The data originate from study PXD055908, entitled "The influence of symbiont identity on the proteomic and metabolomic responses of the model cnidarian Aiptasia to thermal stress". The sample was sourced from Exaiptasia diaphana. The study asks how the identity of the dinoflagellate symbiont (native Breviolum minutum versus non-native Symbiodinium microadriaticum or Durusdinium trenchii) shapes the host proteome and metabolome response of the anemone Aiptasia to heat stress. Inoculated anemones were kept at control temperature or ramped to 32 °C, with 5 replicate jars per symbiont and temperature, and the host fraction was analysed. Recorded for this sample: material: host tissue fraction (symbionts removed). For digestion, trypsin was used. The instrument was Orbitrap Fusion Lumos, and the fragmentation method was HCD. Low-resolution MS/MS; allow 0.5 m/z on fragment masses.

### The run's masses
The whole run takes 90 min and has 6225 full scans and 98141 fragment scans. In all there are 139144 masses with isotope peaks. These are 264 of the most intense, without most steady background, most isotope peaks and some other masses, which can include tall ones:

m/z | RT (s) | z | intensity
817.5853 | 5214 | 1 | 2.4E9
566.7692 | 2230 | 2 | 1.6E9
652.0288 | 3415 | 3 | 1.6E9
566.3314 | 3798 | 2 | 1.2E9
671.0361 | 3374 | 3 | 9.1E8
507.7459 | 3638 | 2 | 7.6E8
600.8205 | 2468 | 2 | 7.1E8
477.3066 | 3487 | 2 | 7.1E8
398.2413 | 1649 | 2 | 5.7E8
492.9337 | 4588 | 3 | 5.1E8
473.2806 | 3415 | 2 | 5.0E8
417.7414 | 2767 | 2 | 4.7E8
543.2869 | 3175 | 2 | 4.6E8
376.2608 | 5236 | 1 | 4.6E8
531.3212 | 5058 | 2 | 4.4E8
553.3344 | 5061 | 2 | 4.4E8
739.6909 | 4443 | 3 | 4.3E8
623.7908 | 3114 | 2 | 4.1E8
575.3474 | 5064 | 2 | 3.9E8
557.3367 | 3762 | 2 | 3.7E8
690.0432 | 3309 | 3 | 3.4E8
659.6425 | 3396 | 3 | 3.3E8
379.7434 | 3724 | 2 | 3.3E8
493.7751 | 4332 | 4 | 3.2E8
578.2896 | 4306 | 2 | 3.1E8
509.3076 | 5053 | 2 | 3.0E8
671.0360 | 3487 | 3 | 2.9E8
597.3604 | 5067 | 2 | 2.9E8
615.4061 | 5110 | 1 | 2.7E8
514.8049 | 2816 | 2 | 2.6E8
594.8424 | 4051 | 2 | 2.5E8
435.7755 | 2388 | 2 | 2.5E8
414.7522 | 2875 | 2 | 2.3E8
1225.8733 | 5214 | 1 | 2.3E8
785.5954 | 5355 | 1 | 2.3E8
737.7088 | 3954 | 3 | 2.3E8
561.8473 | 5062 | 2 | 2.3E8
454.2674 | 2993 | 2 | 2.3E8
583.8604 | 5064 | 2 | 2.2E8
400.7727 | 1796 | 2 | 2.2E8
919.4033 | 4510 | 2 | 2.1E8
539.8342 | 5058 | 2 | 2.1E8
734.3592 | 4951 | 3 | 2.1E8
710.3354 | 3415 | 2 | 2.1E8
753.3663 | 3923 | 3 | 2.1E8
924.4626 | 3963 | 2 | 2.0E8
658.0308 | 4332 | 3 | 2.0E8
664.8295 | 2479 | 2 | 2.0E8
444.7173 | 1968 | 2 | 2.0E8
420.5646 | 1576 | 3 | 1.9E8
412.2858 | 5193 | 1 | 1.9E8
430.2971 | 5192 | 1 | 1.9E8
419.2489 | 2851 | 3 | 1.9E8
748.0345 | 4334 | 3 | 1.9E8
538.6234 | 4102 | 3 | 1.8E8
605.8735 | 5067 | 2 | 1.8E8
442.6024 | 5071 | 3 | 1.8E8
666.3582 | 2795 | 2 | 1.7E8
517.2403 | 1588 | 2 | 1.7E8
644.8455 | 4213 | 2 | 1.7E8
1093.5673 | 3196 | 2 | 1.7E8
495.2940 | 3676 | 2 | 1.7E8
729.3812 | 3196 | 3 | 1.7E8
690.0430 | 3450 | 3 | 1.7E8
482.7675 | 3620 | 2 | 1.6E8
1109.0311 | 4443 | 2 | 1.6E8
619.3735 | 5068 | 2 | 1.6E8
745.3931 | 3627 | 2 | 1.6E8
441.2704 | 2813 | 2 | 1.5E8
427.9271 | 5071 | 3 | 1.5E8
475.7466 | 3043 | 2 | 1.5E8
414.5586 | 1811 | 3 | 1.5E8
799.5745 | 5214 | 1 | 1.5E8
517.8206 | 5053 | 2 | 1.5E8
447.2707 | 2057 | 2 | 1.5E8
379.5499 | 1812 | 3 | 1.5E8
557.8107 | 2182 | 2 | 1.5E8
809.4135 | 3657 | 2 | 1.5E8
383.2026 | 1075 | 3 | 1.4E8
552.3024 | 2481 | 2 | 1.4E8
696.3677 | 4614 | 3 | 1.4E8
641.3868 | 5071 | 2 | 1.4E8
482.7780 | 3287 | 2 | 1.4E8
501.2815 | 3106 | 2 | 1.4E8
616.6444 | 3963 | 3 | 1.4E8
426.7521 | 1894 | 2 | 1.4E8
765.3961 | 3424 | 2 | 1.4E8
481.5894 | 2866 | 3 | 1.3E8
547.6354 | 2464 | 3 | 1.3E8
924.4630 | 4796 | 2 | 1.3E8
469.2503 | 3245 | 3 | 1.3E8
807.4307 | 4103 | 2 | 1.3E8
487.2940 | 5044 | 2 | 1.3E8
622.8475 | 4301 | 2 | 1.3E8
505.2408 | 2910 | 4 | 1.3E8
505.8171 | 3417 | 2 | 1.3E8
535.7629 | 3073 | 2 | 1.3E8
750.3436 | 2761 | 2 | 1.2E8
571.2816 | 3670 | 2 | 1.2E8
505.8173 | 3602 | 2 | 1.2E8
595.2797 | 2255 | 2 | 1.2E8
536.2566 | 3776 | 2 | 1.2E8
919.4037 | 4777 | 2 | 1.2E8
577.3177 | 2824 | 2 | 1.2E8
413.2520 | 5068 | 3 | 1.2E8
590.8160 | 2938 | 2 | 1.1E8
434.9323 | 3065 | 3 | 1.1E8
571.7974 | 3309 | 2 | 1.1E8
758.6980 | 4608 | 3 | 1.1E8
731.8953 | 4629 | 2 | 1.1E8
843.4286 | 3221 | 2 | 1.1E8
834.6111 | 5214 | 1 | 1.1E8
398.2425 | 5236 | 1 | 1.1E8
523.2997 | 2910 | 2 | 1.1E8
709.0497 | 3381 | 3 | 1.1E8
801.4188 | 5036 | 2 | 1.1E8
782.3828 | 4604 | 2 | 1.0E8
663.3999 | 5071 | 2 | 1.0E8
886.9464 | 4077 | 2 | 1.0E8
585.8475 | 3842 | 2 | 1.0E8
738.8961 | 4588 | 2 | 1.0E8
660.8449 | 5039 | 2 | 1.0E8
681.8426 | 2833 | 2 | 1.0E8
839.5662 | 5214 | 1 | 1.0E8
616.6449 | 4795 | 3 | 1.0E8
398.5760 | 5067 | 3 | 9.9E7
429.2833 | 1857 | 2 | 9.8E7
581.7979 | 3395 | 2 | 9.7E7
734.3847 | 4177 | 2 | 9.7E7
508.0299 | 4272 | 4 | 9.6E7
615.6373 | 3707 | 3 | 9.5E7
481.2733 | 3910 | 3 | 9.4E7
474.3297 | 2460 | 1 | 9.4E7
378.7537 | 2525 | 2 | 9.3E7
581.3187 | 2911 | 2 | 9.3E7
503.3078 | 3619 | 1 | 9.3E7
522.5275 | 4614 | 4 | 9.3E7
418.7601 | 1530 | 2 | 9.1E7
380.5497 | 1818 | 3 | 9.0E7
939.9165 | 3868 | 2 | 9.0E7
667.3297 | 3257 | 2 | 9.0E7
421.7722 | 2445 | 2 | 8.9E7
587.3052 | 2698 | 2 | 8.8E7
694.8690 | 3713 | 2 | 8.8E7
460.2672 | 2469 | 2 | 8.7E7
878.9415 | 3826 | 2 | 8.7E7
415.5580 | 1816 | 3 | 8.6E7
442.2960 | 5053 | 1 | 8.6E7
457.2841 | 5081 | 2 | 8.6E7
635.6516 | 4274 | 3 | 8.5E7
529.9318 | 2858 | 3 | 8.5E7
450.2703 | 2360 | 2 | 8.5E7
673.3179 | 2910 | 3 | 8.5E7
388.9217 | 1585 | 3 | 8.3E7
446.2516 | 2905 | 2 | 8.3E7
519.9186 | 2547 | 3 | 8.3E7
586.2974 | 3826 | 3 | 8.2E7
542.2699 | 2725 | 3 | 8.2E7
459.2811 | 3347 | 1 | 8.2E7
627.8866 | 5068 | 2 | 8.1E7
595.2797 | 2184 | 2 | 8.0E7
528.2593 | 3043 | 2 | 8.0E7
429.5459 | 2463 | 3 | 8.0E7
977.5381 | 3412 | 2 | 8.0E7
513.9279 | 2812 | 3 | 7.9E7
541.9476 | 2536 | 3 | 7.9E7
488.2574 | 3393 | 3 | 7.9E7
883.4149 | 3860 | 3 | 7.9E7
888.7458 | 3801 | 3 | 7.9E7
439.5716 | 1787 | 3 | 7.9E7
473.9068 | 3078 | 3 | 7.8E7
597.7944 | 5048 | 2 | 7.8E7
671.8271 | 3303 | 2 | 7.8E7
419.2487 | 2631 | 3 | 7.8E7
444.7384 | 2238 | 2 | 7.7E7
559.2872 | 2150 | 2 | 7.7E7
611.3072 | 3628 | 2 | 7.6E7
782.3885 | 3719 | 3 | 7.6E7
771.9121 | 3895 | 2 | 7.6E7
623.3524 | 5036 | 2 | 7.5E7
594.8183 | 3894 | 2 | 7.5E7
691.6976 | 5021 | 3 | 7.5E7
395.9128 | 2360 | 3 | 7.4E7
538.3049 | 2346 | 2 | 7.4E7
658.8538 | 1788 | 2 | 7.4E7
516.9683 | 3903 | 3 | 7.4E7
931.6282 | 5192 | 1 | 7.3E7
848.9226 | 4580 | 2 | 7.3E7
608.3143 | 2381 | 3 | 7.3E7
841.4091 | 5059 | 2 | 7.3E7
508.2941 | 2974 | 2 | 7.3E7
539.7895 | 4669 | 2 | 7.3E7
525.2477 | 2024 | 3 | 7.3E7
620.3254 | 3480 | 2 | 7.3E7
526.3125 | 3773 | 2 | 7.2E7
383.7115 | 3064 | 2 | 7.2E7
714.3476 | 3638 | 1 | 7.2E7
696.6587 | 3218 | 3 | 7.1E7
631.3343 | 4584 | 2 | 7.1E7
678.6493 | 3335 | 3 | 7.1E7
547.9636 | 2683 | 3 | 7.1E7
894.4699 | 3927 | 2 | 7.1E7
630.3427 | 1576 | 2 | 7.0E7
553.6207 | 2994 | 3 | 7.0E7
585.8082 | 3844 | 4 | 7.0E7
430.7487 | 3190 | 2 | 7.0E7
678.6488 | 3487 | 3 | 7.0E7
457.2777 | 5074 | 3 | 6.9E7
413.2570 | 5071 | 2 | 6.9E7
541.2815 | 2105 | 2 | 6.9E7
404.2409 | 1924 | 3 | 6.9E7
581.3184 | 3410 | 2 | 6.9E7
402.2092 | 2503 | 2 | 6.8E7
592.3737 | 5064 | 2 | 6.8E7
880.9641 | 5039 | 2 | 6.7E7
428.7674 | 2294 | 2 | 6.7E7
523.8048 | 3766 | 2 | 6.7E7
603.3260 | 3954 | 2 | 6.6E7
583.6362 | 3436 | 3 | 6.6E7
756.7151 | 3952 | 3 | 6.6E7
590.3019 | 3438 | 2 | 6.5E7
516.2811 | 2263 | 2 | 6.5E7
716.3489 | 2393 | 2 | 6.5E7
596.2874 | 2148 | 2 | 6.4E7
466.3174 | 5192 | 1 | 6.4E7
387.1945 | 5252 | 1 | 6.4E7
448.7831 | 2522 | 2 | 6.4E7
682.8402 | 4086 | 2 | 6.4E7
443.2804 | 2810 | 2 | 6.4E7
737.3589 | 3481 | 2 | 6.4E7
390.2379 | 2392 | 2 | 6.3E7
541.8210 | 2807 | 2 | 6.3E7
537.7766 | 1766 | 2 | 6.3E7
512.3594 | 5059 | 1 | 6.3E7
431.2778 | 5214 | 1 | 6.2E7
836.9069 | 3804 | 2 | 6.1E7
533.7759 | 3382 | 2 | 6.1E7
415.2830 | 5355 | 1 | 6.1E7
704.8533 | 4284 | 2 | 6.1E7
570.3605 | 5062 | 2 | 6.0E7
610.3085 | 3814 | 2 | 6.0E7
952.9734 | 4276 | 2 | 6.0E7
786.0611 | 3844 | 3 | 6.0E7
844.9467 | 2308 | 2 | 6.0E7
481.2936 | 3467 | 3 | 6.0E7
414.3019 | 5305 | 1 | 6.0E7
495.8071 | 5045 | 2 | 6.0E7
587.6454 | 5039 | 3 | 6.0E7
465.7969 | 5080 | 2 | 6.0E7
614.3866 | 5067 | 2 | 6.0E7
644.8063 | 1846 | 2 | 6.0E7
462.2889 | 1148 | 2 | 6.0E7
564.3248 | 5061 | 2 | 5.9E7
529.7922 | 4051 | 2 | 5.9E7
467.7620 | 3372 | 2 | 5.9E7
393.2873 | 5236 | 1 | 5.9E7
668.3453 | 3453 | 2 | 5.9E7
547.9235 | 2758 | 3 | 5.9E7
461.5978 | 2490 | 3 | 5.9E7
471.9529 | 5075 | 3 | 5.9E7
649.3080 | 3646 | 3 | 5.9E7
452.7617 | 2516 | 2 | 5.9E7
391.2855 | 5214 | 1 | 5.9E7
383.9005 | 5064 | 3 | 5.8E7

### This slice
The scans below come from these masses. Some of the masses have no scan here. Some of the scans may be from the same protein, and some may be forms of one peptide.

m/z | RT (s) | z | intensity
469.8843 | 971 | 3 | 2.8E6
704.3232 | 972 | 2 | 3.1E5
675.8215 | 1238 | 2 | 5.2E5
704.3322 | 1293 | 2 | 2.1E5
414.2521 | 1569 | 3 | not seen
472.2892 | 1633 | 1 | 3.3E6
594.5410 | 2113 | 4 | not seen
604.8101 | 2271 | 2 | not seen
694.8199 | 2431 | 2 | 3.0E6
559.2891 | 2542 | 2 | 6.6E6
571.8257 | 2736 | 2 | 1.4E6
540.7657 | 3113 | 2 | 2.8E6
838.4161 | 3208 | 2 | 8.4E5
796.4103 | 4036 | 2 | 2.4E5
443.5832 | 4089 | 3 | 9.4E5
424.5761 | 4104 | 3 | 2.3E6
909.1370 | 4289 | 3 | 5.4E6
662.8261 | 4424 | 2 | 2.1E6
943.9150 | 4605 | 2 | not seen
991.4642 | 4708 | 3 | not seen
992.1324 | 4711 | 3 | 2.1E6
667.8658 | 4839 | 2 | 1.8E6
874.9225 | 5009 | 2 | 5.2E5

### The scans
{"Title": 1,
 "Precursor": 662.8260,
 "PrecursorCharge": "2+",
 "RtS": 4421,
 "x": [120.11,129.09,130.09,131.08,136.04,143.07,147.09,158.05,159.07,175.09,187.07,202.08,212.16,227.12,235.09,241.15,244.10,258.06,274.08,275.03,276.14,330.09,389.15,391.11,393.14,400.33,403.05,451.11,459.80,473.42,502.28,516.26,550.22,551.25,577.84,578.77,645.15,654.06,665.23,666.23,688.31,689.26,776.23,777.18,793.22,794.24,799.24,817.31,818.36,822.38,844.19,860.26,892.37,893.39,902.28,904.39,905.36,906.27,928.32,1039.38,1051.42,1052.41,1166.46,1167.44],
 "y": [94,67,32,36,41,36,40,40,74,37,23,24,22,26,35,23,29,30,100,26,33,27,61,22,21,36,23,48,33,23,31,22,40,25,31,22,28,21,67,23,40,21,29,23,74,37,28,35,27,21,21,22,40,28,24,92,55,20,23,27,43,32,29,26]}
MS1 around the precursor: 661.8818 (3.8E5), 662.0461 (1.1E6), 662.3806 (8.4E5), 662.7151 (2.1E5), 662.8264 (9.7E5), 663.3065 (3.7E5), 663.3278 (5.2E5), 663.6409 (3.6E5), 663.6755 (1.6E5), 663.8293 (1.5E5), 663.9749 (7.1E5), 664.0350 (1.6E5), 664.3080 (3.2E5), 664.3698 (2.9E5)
Leading candidate: TGDFSEWILEK
How sure: very high
Alternatives: nothing close
From: Enoyl reductase (ER) domain-containing protein (A0A913XD53)
Labelled peaks: 147.09 [y1], 276.14 [y2], 389.15 [y3], 502.28 [y4], 688.31 [y5], 817.31 [y6], 904.39 [y7], 1051.42 [y8], 1166.46 [y9], 274.08 [b3], 129.09 [y1-H2O], 403.05 [b4-H2O], 131.08 [a2], 393.14 [a4], 654.06 [prec-H2O 2+], 120.11 [imm F], 689.26 [y5 M+1], 905.36 [y7 M+1], 1052.41 [y8 M+1], 1167.44 [y9 M+1]

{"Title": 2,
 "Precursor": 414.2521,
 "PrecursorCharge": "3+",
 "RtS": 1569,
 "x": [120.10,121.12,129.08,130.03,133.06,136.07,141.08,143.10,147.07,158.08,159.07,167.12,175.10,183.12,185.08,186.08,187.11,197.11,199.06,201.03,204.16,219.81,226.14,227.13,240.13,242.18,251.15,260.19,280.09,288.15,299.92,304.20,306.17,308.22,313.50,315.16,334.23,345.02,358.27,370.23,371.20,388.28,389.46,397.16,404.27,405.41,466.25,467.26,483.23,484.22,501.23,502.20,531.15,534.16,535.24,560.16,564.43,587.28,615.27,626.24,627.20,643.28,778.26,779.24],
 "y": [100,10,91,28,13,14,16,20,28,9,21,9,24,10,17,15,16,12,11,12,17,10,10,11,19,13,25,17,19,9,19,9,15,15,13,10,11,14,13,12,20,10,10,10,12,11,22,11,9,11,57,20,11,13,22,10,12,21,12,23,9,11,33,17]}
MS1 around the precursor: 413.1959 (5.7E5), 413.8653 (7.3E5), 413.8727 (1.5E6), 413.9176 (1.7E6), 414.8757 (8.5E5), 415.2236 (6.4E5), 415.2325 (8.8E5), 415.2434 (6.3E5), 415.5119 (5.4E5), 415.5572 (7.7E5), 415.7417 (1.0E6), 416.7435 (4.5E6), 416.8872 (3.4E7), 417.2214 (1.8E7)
Leading candidate: VRPIC[Carbamidomethyl]LPTKR as its M+1 isotope
How sure: very high
Alternatives: nothing close
From: Peptidase S1 domain-containing protein (A0A913YSD5)
Labelled peaks: 175.10 [y1], 404.27 [y3], 501.23 [y4], 129.08 [b2 2+], 466.25 [b4], 626.24 [b5], 370.23 [b6 2+], 502.20 [y4 M+1], 627.20 [b5 M+1]

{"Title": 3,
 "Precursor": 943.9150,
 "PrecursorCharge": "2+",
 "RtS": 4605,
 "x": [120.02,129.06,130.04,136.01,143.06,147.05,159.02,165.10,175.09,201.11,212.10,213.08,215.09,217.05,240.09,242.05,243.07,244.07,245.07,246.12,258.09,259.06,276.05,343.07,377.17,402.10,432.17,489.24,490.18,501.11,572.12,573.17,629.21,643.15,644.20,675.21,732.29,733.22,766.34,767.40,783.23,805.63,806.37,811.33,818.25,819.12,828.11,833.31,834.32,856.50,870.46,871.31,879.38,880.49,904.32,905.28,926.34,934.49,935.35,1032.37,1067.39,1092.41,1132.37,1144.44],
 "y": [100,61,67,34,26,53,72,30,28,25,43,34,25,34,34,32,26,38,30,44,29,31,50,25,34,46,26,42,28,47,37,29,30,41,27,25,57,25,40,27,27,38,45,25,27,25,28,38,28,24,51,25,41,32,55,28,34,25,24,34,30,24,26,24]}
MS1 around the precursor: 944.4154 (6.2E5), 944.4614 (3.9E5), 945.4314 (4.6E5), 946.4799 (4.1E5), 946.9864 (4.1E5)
Leading candidate: FPDGENC[Carbamidomethyl]YATGWGWVK
How sure: very high
Alternatives: nothing close
From: Peptidase S1 domain-containing protein (A0A913YSD5)
Labelled peaks: 147.05 [y1], 246.12 [y2], 432.17 [y3], 489.24 [y4], 675.21 [y5], 732.29 [y6], 833.31 [y7], 904.32 [y8], 1067.39 [y9], 870.46 [y15 2+], 245.07 [b2], 129.06 [y1-H2O], 343.07 [b3-NH3], 643.15 [b6-NH3], 217.05 [a2], 136.01 [imm Y], 159.02 [imm W], 733.22 [y6 M+1], 905.28 [y8 M+1]

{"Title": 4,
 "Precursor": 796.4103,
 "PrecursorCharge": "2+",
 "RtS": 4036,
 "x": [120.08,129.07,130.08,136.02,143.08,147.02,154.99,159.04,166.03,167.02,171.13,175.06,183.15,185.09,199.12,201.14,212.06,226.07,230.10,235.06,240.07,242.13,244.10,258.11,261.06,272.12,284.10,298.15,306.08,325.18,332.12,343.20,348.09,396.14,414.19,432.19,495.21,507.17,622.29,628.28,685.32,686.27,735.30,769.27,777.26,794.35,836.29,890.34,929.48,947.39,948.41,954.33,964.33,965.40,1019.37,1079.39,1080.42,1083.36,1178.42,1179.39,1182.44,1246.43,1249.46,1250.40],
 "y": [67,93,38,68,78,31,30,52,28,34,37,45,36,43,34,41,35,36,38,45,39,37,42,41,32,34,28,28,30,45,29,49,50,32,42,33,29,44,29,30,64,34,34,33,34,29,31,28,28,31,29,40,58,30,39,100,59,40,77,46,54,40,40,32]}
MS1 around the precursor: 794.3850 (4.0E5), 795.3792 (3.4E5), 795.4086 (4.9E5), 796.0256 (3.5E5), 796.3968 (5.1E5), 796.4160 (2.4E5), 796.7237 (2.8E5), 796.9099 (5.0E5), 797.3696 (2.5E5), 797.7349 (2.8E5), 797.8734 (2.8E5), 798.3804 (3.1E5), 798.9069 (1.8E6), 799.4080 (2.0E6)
Leading candidate: AASLAVDQTLDNFAR
How sure: very high
Alternatives: nothing close
From: NACHT domain-containing protein (A0A913Y2V0)
Labelled peaks: 175.06 [y1], 507.17 [y4], 622.29 [y5], 735.30 [y6], 836.29 [y7], 964.33 [y8], 1079.39 [y9], 1178.42 [y10], 1249.46 [y11], 143.08 [b2], 230.10 [b3], 343.20 [b4], 414.19 [b5], 628.28 [b7], 212.06 [b3-H2O], 325.18 [b4-H2O], 396.14 [b5-H2O], 495.21 [b6-H2O], 120.08 [imm F], 965.40 [y8 M+1], 1080.42 [y9 M+1], 1179.39 [y10 M+1], 1250.40 [y11 M+1]

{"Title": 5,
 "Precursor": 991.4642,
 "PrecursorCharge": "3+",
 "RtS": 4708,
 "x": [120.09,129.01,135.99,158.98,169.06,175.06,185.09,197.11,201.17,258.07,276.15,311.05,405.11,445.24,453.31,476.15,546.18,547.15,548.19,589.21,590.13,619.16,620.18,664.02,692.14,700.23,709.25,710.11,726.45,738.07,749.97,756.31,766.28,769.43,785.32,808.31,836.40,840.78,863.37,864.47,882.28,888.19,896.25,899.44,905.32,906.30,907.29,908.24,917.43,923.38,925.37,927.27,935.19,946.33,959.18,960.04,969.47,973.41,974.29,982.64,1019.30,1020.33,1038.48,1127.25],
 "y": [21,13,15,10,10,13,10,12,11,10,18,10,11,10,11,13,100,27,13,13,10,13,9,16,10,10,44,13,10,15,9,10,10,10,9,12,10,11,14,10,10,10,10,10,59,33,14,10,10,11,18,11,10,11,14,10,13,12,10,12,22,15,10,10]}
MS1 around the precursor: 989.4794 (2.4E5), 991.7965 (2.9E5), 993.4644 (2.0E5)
Leading candidate: FQEAINC[Carbamidomethyl]YTQAIALDNTNPVYPC[Carbamidomethyl]NR
How sure: very high
Alternatives: nothing close
From: SGTA homodimerisation domain-containing protein (A0A913X5A6)
Labelled peaks: 175.06 [y1], 546.18 [y4], 709.25 [y5], 808.31 [y6], 905.32 [y7], 453.31 [y7 2+], 1019.30 [y8], 923.38 [y16 2+], 276.15 [b2], 405.11 [b3], 476.15 [b4], 589.21 [b5], 863.37 [b7], 756.31 [b13 2+], 258.07 [b2-H2O], 135.99 [imm Y], 547.15 [y4 M+1], 710.11 [y5 M+1], 864.47 [b7 M+1], 906.30 [y7 M+1], 1020.33 [y8 M+1]

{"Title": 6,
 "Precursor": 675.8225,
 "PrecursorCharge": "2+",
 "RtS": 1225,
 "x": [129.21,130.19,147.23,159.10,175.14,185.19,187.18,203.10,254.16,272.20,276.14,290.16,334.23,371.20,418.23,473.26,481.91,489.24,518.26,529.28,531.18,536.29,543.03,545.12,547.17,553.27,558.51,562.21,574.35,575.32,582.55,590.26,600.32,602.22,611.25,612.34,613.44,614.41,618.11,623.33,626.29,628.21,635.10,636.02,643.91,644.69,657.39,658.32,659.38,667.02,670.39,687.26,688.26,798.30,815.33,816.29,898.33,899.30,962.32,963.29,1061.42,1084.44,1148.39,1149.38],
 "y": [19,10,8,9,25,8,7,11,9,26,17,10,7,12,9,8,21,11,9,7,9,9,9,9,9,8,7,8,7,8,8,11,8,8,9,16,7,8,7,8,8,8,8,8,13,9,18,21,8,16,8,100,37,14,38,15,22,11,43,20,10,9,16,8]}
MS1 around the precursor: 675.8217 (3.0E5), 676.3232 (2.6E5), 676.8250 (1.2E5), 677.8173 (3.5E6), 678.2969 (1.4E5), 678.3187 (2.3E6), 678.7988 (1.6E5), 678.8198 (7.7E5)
Leading candidate: TTSVM[Oxidation]QPTAQDR
How sure: very high
Alternatives: nothing close
From: SGTA homodimerisation domain-containing protein (A0A913X5A6)
Labelled peaks: 418.23 [y3], 489.24 [y4], 590.26 [y5], 687.26 [y6], 815.33 [y7], 962.32 [y8], 481.91 [y8 2+], 531.18 [y9 2+], 1148.39 [y10], 203.10 [b2], 536.29 [b5], 798.30 [y7-NH3], 185.19 [b2-H2O], 371.20 [b4-H2O], 518.26 [b5-H2O], 175.14 [y1 or a2], 290.16 [y2 or b3], 1061.42 [y9 or b10], 667.02 [prec-H2O 2+], 688.26 [y6 M+1], 816.29 [y7 M+1], 963.29 [y8 M+1], 1149.38 [y10 M+1]

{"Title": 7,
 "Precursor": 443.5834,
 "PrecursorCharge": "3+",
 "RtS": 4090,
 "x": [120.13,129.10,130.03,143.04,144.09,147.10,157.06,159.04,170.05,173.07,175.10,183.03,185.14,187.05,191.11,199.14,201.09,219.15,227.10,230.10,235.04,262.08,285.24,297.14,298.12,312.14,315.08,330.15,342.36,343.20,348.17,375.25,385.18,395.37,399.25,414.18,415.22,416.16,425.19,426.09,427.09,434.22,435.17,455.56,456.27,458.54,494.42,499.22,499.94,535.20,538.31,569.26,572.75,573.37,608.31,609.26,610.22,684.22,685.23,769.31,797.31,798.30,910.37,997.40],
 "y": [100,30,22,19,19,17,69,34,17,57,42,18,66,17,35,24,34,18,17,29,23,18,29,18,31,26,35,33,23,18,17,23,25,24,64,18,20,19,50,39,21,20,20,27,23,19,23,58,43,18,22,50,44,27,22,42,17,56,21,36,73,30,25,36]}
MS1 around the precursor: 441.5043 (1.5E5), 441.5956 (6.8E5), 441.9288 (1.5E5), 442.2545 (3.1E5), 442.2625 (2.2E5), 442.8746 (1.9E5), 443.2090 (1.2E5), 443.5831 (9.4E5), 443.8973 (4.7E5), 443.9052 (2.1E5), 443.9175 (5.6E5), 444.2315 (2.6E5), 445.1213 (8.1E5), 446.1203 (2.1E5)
Leading candidate: LAFSILDH[Carbamidomethyl]LSR
How sure: high
Alternatives: nothing close
From: SGTA homodimerisation domain-containing protein (A0A913X5A6)
Labelled peaks: 175.10 [y1], 262.08 [y2], 375.25 [y3], 569.26 [y4], 285.24 [y4 2+], 684.22 [y5], 797.31 [y6], 399.25 [y6 2+], 910.37 [y7], 455.56 [y7 2+], 997.40 [y8], 499.22 [y8 2+], 572.75 [y9 2+], 608.31 [y10 2+], 185.14 [b2], 157.06 [a2 or y1-H2O], 120.13 [imm F], 685.23 [y5 M+1], 798.30 [y6 M+1]

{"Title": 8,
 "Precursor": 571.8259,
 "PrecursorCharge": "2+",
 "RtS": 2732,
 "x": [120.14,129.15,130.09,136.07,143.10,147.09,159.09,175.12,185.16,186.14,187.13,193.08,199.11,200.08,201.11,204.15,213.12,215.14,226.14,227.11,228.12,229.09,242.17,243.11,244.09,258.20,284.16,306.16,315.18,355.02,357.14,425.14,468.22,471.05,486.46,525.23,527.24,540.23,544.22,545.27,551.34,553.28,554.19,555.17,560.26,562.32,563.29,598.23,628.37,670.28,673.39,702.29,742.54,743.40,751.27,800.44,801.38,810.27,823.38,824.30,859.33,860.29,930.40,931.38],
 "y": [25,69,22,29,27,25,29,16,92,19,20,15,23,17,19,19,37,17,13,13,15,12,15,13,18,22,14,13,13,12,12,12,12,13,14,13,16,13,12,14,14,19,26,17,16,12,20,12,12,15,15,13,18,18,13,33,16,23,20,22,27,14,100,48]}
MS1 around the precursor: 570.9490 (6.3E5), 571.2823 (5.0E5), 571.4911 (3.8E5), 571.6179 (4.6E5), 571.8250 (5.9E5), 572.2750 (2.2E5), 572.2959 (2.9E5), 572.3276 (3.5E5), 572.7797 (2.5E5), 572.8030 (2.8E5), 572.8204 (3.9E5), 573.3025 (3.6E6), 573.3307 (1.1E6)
Leading candidate: VIAGELNLE[Carbamidomethyl]K
How sure: moderate
Alternatives: nothing close
From: Peptidase S1 domain-containing protein (A0A913YSD5), if the peptide is right
Labelled peaks: 147.09 [y1], 560.26 [y4], 673.39 [y5], 859.33 [y7], 930.40 [y8], 213.12 [b2], 284.16 [b3], 129.15 [y1-H2O], 185.16 [a2], 860.29 [y7 M+1], 931.38 [y8 M+1]

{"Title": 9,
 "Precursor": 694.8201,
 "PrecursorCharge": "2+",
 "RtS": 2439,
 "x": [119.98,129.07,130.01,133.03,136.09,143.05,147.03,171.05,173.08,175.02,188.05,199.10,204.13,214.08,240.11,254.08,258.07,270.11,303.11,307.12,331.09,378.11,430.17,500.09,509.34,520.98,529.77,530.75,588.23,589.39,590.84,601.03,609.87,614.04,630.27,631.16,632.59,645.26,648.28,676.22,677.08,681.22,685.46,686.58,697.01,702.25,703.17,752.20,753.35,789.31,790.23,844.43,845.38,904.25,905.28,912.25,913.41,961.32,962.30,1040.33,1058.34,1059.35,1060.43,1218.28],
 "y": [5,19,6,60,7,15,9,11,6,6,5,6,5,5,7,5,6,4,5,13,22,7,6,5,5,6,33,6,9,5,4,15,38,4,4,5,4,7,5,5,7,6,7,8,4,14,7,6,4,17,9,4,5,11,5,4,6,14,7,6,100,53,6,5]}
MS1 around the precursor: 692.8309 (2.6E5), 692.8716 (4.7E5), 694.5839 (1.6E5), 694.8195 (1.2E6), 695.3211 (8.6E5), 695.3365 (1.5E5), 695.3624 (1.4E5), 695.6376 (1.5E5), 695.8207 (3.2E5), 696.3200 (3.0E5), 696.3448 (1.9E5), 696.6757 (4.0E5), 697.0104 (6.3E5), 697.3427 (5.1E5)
Leading candidate: GIC[Carbamidomethyl]PGDSGGPLAC[Carbamidomethyl]K
How sure: very high
Alternatives: nothing close
From: a variant or close relative of Peptidase S1 domain-containing protein (A0A913YSD5)
Labelled peaks: 147.03 [y1], 307.12 [y2], 378.11 [y3], 588.23 [y5], 645.26 [y6], 702.25 [y7], 789.31 [y8], 904.25 [y9], 961.32 [y10], 1058.34 [y11], 529.77 [y11 2+], 609.87 [y12 2+], 171.05 [b2], 331.09 [b3], 129.07 [y1-H2O], 1040.33 [y11-H2O], 143.05 [a2], 303.11 [a3], 686.58 [prec-NH3 2+], 703.17 [y7 M+1], 790.23 [y8 M+1], 905.28 [y9 M+1], 962.30 [y10 M+1], 1059.35 [y11 M+1]

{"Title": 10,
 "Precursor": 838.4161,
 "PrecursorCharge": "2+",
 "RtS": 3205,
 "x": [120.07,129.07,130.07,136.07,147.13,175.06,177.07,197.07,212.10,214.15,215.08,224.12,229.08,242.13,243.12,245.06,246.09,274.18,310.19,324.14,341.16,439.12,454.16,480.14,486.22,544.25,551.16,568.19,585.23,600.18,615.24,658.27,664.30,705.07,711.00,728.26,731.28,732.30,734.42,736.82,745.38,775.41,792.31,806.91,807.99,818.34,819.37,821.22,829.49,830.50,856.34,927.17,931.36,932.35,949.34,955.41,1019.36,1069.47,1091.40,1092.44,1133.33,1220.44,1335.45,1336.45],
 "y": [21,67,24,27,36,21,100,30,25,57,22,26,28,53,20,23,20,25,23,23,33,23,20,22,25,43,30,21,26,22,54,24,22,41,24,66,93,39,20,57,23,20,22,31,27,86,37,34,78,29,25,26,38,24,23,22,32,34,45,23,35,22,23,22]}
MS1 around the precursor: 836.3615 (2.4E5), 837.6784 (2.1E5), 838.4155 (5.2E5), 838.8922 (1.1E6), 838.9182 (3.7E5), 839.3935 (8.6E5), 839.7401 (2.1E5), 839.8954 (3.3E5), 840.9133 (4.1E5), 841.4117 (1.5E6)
Leading candidate: QLVDEC[Carbamidomethyl]LSPSTAEVK
How sure: very high
Alternatives: nothing close
From: Galactokinase (A0A913X628)
Labelled peaks: 147.13 [y1], 246.09 [y2], 731.28 [y7], 818.34 [y8], 931.36 [y9], 1091.40 [y10], 1220.44 [y11], 1335.45 [y12], 242.13 [b2], 341.16 [b3], 585.23 [b5], 745.38 [b6], 129.07 [y1-H2O], 229.08 [y2-NH3], 224.12 [b2-H2O], 324.14 [b3-NH3], 439.12 [b4-NH3], 568.19 [b5-NH3], 728.26 [b6-NH3], 214.15 [a2], 829.49 [prec-H2O 2+], 732.30 [y7 M+1], 819.37 [y8 M+1], 932.35 [y9 M+1], 1092.44 [y10 M+1], 1336.45 [y12 M+1]

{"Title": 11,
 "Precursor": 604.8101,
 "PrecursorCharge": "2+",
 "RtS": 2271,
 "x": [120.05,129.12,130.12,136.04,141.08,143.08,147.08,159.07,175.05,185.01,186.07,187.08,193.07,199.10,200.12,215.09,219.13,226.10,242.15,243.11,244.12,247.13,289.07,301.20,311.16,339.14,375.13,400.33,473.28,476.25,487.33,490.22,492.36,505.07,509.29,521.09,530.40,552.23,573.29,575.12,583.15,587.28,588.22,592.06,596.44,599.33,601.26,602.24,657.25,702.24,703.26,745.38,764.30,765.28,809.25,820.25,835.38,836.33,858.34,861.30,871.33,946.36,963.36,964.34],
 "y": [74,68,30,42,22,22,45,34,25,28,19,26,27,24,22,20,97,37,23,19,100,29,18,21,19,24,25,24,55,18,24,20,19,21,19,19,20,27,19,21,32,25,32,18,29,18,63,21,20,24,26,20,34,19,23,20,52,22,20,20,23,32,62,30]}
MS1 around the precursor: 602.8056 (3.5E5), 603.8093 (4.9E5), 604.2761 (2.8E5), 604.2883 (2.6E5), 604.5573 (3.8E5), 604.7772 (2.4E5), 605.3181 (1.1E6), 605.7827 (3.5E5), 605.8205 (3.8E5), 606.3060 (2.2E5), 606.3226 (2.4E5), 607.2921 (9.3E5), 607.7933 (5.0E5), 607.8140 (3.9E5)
Leading candidate: no peptide assigned

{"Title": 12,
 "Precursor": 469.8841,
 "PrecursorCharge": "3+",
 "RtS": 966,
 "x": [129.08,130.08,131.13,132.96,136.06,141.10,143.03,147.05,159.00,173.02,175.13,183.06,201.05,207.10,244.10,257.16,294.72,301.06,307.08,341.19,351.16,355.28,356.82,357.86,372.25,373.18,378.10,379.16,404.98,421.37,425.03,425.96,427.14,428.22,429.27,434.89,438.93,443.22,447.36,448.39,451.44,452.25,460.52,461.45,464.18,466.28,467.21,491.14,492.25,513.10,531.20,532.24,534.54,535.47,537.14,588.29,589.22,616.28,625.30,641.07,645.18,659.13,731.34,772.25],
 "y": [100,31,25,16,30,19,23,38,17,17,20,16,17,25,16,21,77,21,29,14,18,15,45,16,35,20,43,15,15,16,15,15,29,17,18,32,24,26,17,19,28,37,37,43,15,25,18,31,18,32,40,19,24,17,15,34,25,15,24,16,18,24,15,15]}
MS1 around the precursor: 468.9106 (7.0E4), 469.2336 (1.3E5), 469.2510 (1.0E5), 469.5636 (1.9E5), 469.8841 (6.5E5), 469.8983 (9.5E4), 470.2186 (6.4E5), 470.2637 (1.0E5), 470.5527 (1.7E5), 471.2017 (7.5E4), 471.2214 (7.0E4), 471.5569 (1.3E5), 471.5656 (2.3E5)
Leading candidate: GTC[Carbamidomethyl]KGDSGGPLAC[Carbamidomethyl]K
How sure: very high
Alternatives: nothing close
From: Peptidase S1 domain-containing protein (A0A913YSD5)
Labelled peaks: 147.05 [y1], 307.08 [y2], 378.10 [y3], 491.14 [y4], 588.29 [y5], 294.72 [y5 2+], 645.18 [y6], 625.30 [y12 2+], 159.00 [b2], 129.08 [y1-H2O], 301.06 [b3-H2O], 379.16 [y3 M+1]

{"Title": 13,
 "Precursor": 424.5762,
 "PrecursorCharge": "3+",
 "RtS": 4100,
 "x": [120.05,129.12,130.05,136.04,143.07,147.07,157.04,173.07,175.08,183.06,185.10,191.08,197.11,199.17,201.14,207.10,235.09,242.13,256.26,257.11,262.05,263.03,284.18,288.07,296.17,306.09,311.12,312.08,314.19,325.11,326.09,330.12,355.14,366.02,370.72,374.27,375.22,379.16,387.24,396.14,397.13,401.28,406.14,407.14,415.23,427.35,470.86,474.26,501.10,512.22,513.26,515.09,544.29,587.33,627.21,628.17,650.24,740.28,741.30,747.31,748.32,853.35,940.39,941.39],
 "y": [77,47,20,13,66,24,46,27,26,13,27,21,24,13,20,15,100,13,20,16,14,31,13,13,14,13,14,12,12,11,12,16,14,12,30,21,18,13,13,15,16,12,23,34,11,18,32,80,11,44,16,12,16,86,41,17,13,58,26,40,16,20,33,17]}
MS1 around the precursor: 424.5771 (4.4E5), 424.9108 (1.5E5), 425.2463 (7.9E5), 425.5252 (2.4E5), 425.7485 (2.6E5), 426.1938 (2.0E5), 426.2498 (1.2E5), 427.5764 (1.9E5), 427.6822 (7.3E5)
Compared with scan 7, this peptide measures about 57.02 Da lighter. Recurring here: scan 7's b2, y1 and y2. Shifted by that mass, divided by the ion's charge: scan 7's y4 to 512.22, y5 to 627.21, y6 to 740.28, y6 2+ to 370.72, y7 to 853.35.
Leading candidate: LAFSILDHLSR
How sure: very high
Alternatives: nothing close
From: SGTA homodimerisation domain-containing protein (A0A913X5A6)
Labelled peaks: 175.08 [y1], 262.05 [y2], 512.22 [y4], 627.21 [y5], 740.28 [y6], 370.72 [y6 2+], 853.35 [y7], 427.35 [y7 2+], 940.39 [y8], 470.86 [y8 2+], 544.29 [y9 2+], 185.10 [b2], 157.04 [a2 or y1-H2O], 120.05 [imm F], 513.26 [y4 M+1], 628.17 [y5 M+1], 741.30 [y6 M+1], 941.39 [y8 M+1]

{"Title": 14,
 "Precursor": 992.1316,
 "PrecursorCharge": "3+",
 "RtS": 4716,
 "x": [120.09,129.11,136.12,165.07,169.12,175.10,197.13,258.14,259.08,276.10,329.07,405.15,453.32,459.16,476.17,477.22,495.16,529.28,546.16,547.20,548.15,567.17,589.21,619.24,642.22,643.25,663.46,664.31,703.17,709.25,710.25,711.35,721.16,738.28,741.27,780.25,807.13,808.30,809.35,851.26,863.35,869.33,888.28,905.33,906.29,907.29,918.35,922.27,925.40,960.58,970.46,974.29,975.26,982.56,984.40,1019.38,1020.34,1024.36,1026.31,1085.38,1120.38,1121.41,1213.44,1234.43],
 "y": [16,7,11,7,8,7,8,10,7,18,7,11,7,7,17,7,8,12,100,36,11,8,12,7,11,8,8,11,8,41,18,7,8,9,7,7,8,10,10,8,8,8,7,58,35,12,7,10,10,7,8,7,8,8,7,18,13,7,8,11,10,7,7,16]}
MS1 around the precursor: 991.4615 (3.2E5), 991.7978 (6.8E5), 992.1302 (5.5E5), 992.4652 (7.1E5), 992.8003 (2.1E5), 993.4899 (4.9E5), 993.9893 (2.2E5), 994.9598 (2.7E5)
Leading candidate: FQEAINC[Carbamidomethyl]YTQAIALDNTNPVYPC[Carbamidomethyl]NR as its M+2 isotope
How sure: very high
Alternatives: nothing close
From: SGTA homodimerisation domain-containing protein (A0A913X5A6)
Labelled peaks: 175.10 [y1], 546.16 [y4], 709.25 [y5], 808.30 [y6], 905.33 [y7], 453.32 [y7 2+], 1019.38 [y8], 1120.38 [y9], 1234.43 [y10], 276.10 [b2], 405.15 [b3], 476.17 [b4], 589.21 [b5], 703.17 [b6], 863.35 [b7], 1026.31 [b8], 888.28 [y7-NH3], 258.14 [b2-H2O], 459.16 [b4-NH3], 120.09 [imm F], 136.12 [imm Y], 477.22 [b4 M+1], 547.20 [y4 M+1], 710.25 [y5 M+1], 906.29 [y7 M+1], 1020.34 [y8 M+1], 1121.41 [y9 M+1]

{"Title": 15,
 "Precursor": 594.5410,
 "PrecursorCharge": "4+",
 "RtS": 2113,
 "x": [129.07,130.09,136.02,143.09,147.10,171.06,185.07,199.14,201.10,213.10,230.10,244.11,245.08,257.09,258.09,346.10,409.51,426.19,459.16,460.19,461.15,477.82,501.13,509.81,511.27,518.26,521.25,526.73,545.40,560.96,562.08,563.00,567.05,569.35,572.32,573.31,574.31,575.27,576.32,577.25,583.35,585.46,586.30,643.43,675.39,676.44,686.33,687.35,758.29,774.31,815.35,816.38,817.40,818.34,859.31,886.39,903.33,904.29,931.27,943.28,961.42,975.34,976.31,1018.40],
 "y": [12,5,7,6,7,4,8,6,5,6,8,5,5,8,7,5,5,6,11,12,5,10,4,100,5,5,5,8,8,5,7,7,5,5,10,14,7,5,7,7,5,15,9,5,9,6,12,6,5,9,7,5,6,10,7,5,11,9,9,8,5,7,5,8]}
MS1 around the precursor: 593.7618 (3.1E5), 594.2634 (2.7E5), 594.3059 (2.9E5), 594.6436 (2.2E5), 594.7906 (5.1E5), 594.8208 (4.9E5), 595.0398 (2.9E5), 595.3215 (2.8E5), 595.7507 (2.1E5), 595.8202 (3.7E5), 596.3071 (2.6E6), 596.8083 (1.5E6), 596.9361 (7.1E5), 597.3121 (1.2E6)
Leading candidate: unknown

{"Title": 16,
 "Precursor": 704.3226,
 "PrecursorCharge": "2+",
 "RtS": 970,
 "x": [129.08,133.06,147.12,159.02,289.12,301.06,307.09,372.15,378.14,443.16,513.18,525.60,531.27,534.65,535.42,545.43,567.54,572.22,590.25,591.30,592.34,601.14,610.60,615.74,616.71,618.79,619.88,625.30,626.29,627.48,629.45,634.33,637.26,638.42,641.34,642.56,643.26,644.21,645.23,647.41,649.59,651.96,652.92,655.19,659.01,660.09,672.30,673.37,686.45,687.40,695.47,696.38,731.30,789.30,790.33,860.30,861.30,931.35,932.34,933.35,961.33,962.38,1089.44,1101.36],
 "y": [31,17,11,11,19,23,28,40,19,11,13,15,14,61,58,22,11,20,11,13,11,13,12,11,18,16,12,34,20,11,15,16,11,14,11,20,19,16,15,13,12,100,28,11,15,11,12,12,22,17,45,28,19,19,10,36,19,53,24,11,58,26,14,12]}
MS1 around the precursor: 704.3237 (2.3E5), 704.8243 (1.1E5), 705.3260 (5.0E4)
The same neutral mass as scan 12, in a different charge state and at about the same time. Shared peaks include that scan's b2, y1, y2, y3 and y12 2+.
Leading candidate: GTC[Carbamidomethyl]KGDSGGPLAC[Carbamidomethyl]K
How sure: very high
Alternatives: nothing close
From: Peptidase S1 domain-containing protein (A0A913YSD5)
Labelled peaks: 147.12 [y1], 307.09 [y2], 378.14 [y3], 789.30 [y8], 961.33 [y10], 1089.44 [y11], 545.43 [y11 2+], 625.30 [y12 2+], 159.02 [b2], 1101.36 [b12], 129.08 [y1-H2O], 289.12 [y2-H2O], 301.06 [b3-H2O], 601.14 [b6-H2O], 591.30 [a6], 695.47 [prec-H2O 2+], 790.33 [y8 M+1], 962.38 [y10 M+1]

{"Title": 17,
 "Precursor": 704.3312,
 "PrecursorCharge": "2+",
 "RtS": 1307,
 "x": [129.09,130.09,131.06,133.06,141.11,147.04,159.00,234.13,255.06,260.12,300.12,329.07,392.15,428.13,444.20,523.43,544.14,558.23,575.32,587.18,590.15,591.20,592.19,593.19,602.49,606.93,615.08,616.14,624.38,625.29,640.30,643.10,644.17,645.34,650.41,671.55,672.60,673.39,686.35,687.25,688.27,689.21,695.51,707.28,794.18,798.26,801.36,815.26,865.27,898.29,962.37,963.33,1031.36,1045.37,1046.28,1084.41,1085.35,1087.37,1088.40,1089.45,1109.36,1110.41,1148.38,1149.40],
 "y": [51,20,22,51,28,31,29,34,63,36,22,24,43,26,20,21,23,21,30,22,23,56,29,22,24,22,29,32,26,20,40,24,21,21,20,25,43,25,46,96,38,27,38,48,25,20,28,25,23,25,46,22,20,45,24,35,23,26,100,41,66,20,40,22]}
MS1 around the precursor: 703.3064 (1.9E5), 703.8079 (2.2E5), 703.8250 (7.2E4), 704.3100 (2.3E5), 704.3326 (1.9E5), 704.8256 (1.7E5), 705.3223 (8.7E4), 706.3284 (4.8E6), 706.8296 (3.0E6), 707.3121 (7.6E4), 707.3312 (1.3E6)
Compared with scan 6, this peptide measures about 57.02 Da heavier. The peaks in common include that scan's y5, y6, y7, y8 and y10. Shifted by that mass: that scan's b2 to 260.12.
Leading candidate: [Carbamidomethyl]-TTSVM[Oxidation]QPTAQDR
How sure: moderate
Alternatives: nothing close
From: SGTA homodimerisation domain-containing protein (A0A913X5A6), if the peptide is right
Labelled peaks: 590.15 [y5], 687.25 [y6], 815.26 [y7], 962.37 [y8], 1148.38 [y10], 159.00 [b1], 260.12 [b2], 798.26 [y7-NH3], 329.07 [b3-H2O], 428.13 [b4-H2O], 801.36 [b7-NH3], 131.06 [a1], 695.51 [prec-H2O 2+], 688.27 [y6 M+1], 963.33 [y8 M+1], 1149.40 [y10 M+1]

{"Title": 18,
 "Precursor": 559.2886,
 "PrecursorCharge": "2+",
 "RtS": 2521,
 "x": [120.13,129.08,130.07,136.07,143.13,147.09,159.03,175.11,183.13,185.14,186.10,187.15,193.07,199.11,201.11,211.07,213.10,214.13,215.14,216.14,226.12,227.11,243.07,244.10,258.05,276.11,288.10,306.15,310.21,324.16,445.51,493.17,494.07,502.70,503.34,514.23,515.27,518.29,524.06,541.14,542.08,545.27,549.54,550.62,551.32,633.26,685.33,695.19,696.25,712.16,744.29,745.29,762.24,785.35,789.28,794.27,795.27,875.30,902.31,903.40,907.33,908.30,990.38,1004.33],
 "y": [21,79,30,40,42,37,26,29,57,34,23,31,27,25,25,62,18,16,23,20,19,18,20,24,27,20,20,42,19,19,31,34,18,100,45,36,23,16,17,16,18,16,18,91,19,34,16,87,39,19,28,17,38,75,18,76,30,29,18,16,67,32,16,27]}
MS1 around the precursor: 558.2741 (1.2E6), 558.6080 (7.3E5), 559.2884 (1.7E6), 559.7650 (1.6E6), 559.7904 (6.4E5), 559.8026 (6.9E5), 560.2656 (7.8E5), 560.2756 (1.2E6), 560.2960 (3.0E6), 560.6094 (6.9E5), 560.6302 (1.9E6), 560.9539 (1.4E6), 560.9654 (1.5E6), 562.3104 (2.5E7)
Leading candidate: LPLVSDGTC[Carbamidomethyl]R
How sure: very high
Alternatives: nothing close
From: a variant or close relative of Peptidase S1 domain-containing protein (A0A913YSD5)
Labelled peaks: 175.11 [y1], 493.17 [y4], 695.19 [y6], 794.27 [y7], 907.33 [y8], 1004.33 [y9], 502.70 [y9 2+], 211.07 [b2], 324.16 [b3], 193.07 [b2-H2O], 306.15 [b3-H2O], 183.13 [a2], 696.25 [y6 M+1], 795.27 [y7 M+1], 908.30 [y8 M+1]

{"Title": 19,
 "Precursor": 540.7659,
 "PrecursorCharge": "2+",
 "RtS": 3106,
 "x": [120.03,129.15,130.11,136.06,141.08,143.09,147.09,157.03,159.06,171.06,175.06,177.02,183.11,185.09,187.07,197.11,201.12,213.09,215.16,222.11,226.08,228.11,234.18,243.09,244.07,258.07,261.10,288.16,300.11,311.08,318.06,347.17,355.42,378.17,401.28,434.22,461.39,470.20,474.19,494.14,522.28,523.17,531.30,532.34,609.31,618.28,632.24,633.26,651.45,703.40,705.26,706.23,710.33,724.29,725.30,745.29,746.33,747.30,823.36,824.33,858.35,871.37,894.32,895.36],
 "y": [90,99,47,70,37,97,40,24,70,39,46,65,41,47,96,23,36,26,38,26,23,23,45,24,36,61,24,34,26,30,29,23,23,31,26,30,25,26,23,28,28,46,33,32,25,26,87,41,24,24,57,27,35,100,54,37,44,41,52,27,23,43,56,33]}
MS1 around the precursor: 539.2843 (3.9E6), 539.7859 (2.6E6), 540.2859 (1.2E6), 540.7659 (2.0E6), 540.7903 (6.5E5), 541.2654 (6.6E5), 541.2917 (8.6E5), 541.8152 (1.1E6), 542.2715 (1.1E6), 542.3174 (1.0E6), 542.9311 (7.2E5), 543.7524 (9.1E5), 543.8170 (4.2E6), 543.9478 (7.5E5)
Leading candidate: ADAVDDFISK
How sure: very high
Alternatives: nothing close
From: Galactokinase (A0A913X628)
Labelled peaks: 147.09 [y1], 234.18 [y2], 347.17 [y3], 494.14 [y4], 609.31 [y5], 724.29 [y6], 823.36 [y7], 894.32 [y8], 187.07 [b2], 258.07 [b3], 159.06 [a2], 120.03 [imm F], 725.30 [y6 M+1], 824.33 [y7 M+1], 895.36 [y8 M+1]

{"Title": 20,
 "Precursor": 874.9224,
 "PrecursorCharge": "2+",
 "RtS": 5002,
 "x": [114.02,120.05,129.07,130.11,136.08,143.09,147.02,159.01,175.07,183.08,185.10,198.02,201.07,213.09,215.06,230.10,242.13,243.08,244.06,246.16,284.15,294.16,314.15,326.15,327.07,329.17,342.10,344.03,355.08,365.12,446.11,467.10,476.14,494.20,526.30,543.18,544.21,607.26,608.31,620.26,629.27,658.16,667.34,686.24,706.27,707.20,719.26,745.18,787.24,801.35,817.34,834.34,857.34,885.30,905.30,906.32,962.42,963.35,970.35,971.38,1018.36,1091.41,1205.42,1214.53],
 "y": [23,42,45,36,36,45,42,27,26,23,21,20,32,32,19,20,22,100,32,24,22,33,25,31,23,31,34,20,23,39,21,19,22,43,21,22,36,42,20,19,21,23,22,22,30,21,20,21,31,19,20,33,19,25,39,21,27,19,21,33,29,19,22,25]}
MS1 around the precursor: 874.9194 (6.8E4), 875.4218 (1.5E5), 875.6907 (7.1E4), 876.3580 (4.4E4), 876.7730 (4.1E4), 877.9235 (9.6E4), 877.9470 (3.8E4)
Leading candidate: [Acetyl]-AEVDSNEQQVLEAFK
How sure: very high
Alternatives: nothing close
From: Cupin-like domain-containing protein (A0A913XWP5)
Labelled peaks: 147.02 [y1], 294.16 [y2], 365.12 [y3], 494.20 [y4], 607.26 [y5], 706.27 [y6], 834.34 [y7], 962.42 [y8], 1091.41 [y9], 1205.42 [y10], 114.02 [b1], 243.08 [b2], 342.10 [b3], 544.21 [b5], 658.16 [b6], 787.24 [b7], 129.07 [y1-H2O], 476.14 [y4-H2O], 817.34 [y7-NH3], 215.06 [a2], 314.15 [a3], 120.05 [imm F], 608.31 [y5 M+1], 963.35 [y8 M+1]

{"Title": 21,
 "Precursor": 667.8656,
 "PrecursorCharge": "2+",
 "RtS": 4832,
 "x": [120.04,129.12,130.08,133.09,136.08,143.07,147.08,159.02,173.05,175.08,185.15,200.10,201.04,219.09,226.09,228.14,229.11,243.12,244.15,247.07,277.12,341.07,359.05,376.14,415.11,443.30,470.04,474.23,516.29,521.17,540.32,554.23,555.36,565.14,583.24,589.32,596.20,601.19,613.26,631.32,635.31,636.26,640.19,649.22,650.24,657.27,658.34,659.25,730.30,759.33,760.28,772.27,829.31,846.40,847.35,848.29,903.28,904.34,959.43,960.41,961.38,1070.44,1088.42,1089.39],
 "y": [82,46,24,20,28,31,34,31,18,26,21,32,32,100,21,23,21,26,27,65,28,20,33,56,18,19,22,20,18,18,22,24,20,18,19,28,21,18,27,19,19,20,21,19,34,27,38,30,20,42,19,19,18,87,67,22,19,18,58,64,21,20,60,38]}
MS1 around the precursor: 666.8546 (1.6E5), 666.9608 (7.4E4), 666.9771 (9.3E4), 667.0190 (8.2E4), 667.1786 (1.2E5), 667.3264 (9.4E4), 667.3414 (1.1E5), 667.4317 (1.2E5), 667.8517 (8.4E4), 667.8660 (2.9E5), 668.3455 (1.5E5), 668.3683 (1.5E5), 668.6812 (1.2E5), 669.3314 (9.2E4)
Leading candidate: VFELSGIDDLVK
How sure: very high
Alternatives: nothing close
From: VWFA domain-containing protein (A0A913YMP6)
Labelled peaks: 147.08 [y1], 359.05 [y3], 474.23 [y4], 589.32 [y5], 759.33 [y7], 846.40 [y8], 959.43 [y9], 1088.42 [y10], 247.07 [b2], 376.14 [b3], 129.12 [y1-H2O], 228.14 [y2-H2O], 829.31 [y8-NH3], 219.09 [a2], 120.04 [imm F], 760.28 [y7 M+1]

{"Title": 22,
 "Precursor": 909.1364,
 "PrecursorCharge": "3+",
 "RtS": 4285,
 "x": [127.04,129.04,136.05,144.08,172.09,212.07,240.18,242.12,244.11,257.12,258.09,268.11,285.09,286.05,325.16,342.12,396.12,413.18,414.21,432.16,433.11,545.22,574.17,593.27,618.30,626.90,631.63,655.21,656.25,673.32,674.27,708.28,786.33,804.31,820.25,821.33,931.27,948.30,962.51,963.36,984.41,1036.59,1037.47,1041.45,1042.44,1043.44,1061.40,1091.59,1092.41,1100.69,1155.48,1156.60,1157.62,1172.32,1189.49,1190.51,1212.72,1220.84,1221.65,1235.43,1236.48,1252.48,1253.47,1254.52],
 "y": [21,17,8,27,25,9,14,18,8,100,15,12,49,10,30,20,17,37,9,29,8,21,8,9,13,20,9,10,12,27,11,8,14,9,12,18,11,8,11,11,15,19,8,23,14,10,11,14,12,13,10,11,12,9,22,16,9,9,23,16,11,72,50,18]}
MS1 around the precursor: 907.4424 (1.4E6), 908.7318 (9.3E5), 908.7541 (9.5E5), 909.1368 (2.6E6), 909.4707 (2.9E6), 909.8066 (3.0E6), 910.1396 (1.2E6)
Leading candidate: [Carbamidomethyl]-NLGALQFTNDDKVPNGPTLQIGNNK
How sure: moderate
Alternatives: nothing close
From: Carbonic anhydrase (A0A913WTA6), if the peptide is right
Labelled peaks: 432.16 [y4], 545.22 [y5], 673.32 [y6], 984.41 [y9], 1041.45 [y10], 1155.48 [y11], 1252.48 [y12], 626.90 [y12 2+], 1036.59 [y19 2+], 1100.69 [y20 2+], 172.09 [b1], 285.09 [b2], 342.12 [b3], 413.18 [b4], 129.04 [y1-H2O], 244.11 [y2-NH3], 656.25 [y6-NH3], 268.11 [b2-NH3], 325.16 [b3-NH3], 396.12 [b4-NH3], 144.08 [a1], 257.12 [a2], 786.33 [y7 or b14 2+], 414.21 [b4 M+1], 433.11 [y4 M+1], 674.27 [y6 M+1], 1042.44 [y10 M+1], 1253.47 [y12 M+1]

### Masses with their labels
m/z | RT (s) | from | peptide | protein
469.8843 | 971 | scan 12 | GTC[Carbamidomethyl]KGDSGGPLAC[Carbamidomethyl]K | Peptidase S1 domain-containing protein (A0A913YSD5)
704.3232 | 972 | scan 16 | GTC[Carbamidomethyl]KGDSGGPLAC[Carbamidomethyl]K | Peptidase S1 domain-containing protein (A0A913YSD5)
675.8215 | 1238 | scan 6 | TTSVM[Oxidation]QPTAQDR | SGTA homodimerisation domain-containing protein (A0A913X5A6)
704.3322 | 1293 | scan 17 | [Carbamidomethyl]-TTSVM[Oxidation]QPTAQDR (uncertain) | SGTA homodimerisation domain-containing protein (A0A913X5A6), if the peptide is right
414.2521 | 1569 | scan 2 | VRPIC[Carbamidomethyl]LPTKR as its M+1 isotope | Peptidase S1 domain-containing protein (A0A913YSD5)
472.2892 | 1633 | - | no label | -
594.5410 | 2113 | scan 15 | no label | -
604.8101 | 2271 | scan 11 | no label | -
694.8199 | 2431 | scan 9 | GIC[Carbamidomethyl]PGDSGGPLAC[Carbamidomethyl]K | a variant or close relative of Peptidase S1 domain-containing protein (A0A913YSD5)
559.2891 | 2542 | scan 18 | LPLVSDGTC[Carbamidomethyl]R | a variant or close relative of Peptidase S1 domain-containing protein (A0A913YSD5)
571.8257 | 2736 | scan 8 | VIAGELNLE[Carbamidomethyl]K (uncertain) | Peptidase S1 domain-containing protein (A0A913YSD5), if the peptide is right
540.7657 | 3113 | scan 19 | ADAVDDFISK | Galactokinase (A0A913X628)
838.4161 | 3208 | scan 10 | QLVDEC[Carbamidomethyl]LSPSTAEVK | Galactokinase (A0A913X628)
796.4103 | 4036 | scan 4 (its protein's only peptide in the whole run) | AASLAVDQTLDNFAR | NACHT domain-containing protein (A0A913Y2V0) (rests on one peptide)
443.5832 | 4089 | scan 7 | LAFSILDH[Carbamidomethyl]LSR | SGTA homodimerisation domain-containing protein (A0A913X5A6)
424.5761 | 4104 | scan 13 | LAFSILDHLSR | SGTA homodimerisation domain-containing protein (A0A913X5A6)
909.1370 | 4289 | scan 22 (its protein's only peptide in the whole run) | [Carbamidomethyl]-NLGALQFTNDDKVPNGPTLQIGNNK (uncertain) | Carbonic anhydrase (A0A913WTA6), if the peptide is right (rests on one peptide)
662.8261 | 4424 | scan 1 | TGDFSEWILEK | Enoyl reductase (ER) domain-containing protein (A0A913XD53)
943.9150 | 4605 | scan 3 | FPDGENC[Carbamidomethyl]YATGWGWVK | Peptidase S1 domain-containing protein (A0A913YSD5)
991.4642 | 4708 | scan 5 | FQEAINC[Carbamidomethyl]YTQAIALDNTNPVYPC[Carbamidomethyl]NR | SGTA homodimerisation domain-containing protein (A0A913X5A6)
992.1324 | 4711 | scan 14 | FQEAINC[Carbamidomethyl]YTQAIALDNTNPVYPC[Carbamidomethyl]NR as its M+2 isotope | SGTA homodimerisation domain-containing protein (A0A913X5A6)
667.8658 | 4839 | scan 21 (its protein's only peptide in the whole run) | VFELSGIDDLVK | VWFA domain-containing protein (A0A913YMP6) (rests on one peptide)
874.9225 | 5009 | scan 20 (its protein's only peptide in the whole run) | [Acetyl]-AEVDSNEQQVLEAFK | Cupin-like domain-containing protein (A0A913XWP5) (rests on one peptide)

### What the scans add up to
- Scans 2, 3, 9, 12, 16 and 18: 5 peptides of Peptidase S1 domain-containing protein (A0A913YSD5) or of its close relatives. Scan 8 may belong here too.
- Scans 5, 6, 7, 13 and 14: 3 peptides of SGTA homodimerisation domain-containing protein (A0A913X5A6). These scans cover residues 7-17, 75-86 and 105-129 of its 337 residues. Scan 17 may belong here too.
- Scans 10 and 19: 2 peptides of Galactokinase (A0A913X628). These scans cover residues 336-350 and 440-449 of its 484 residues.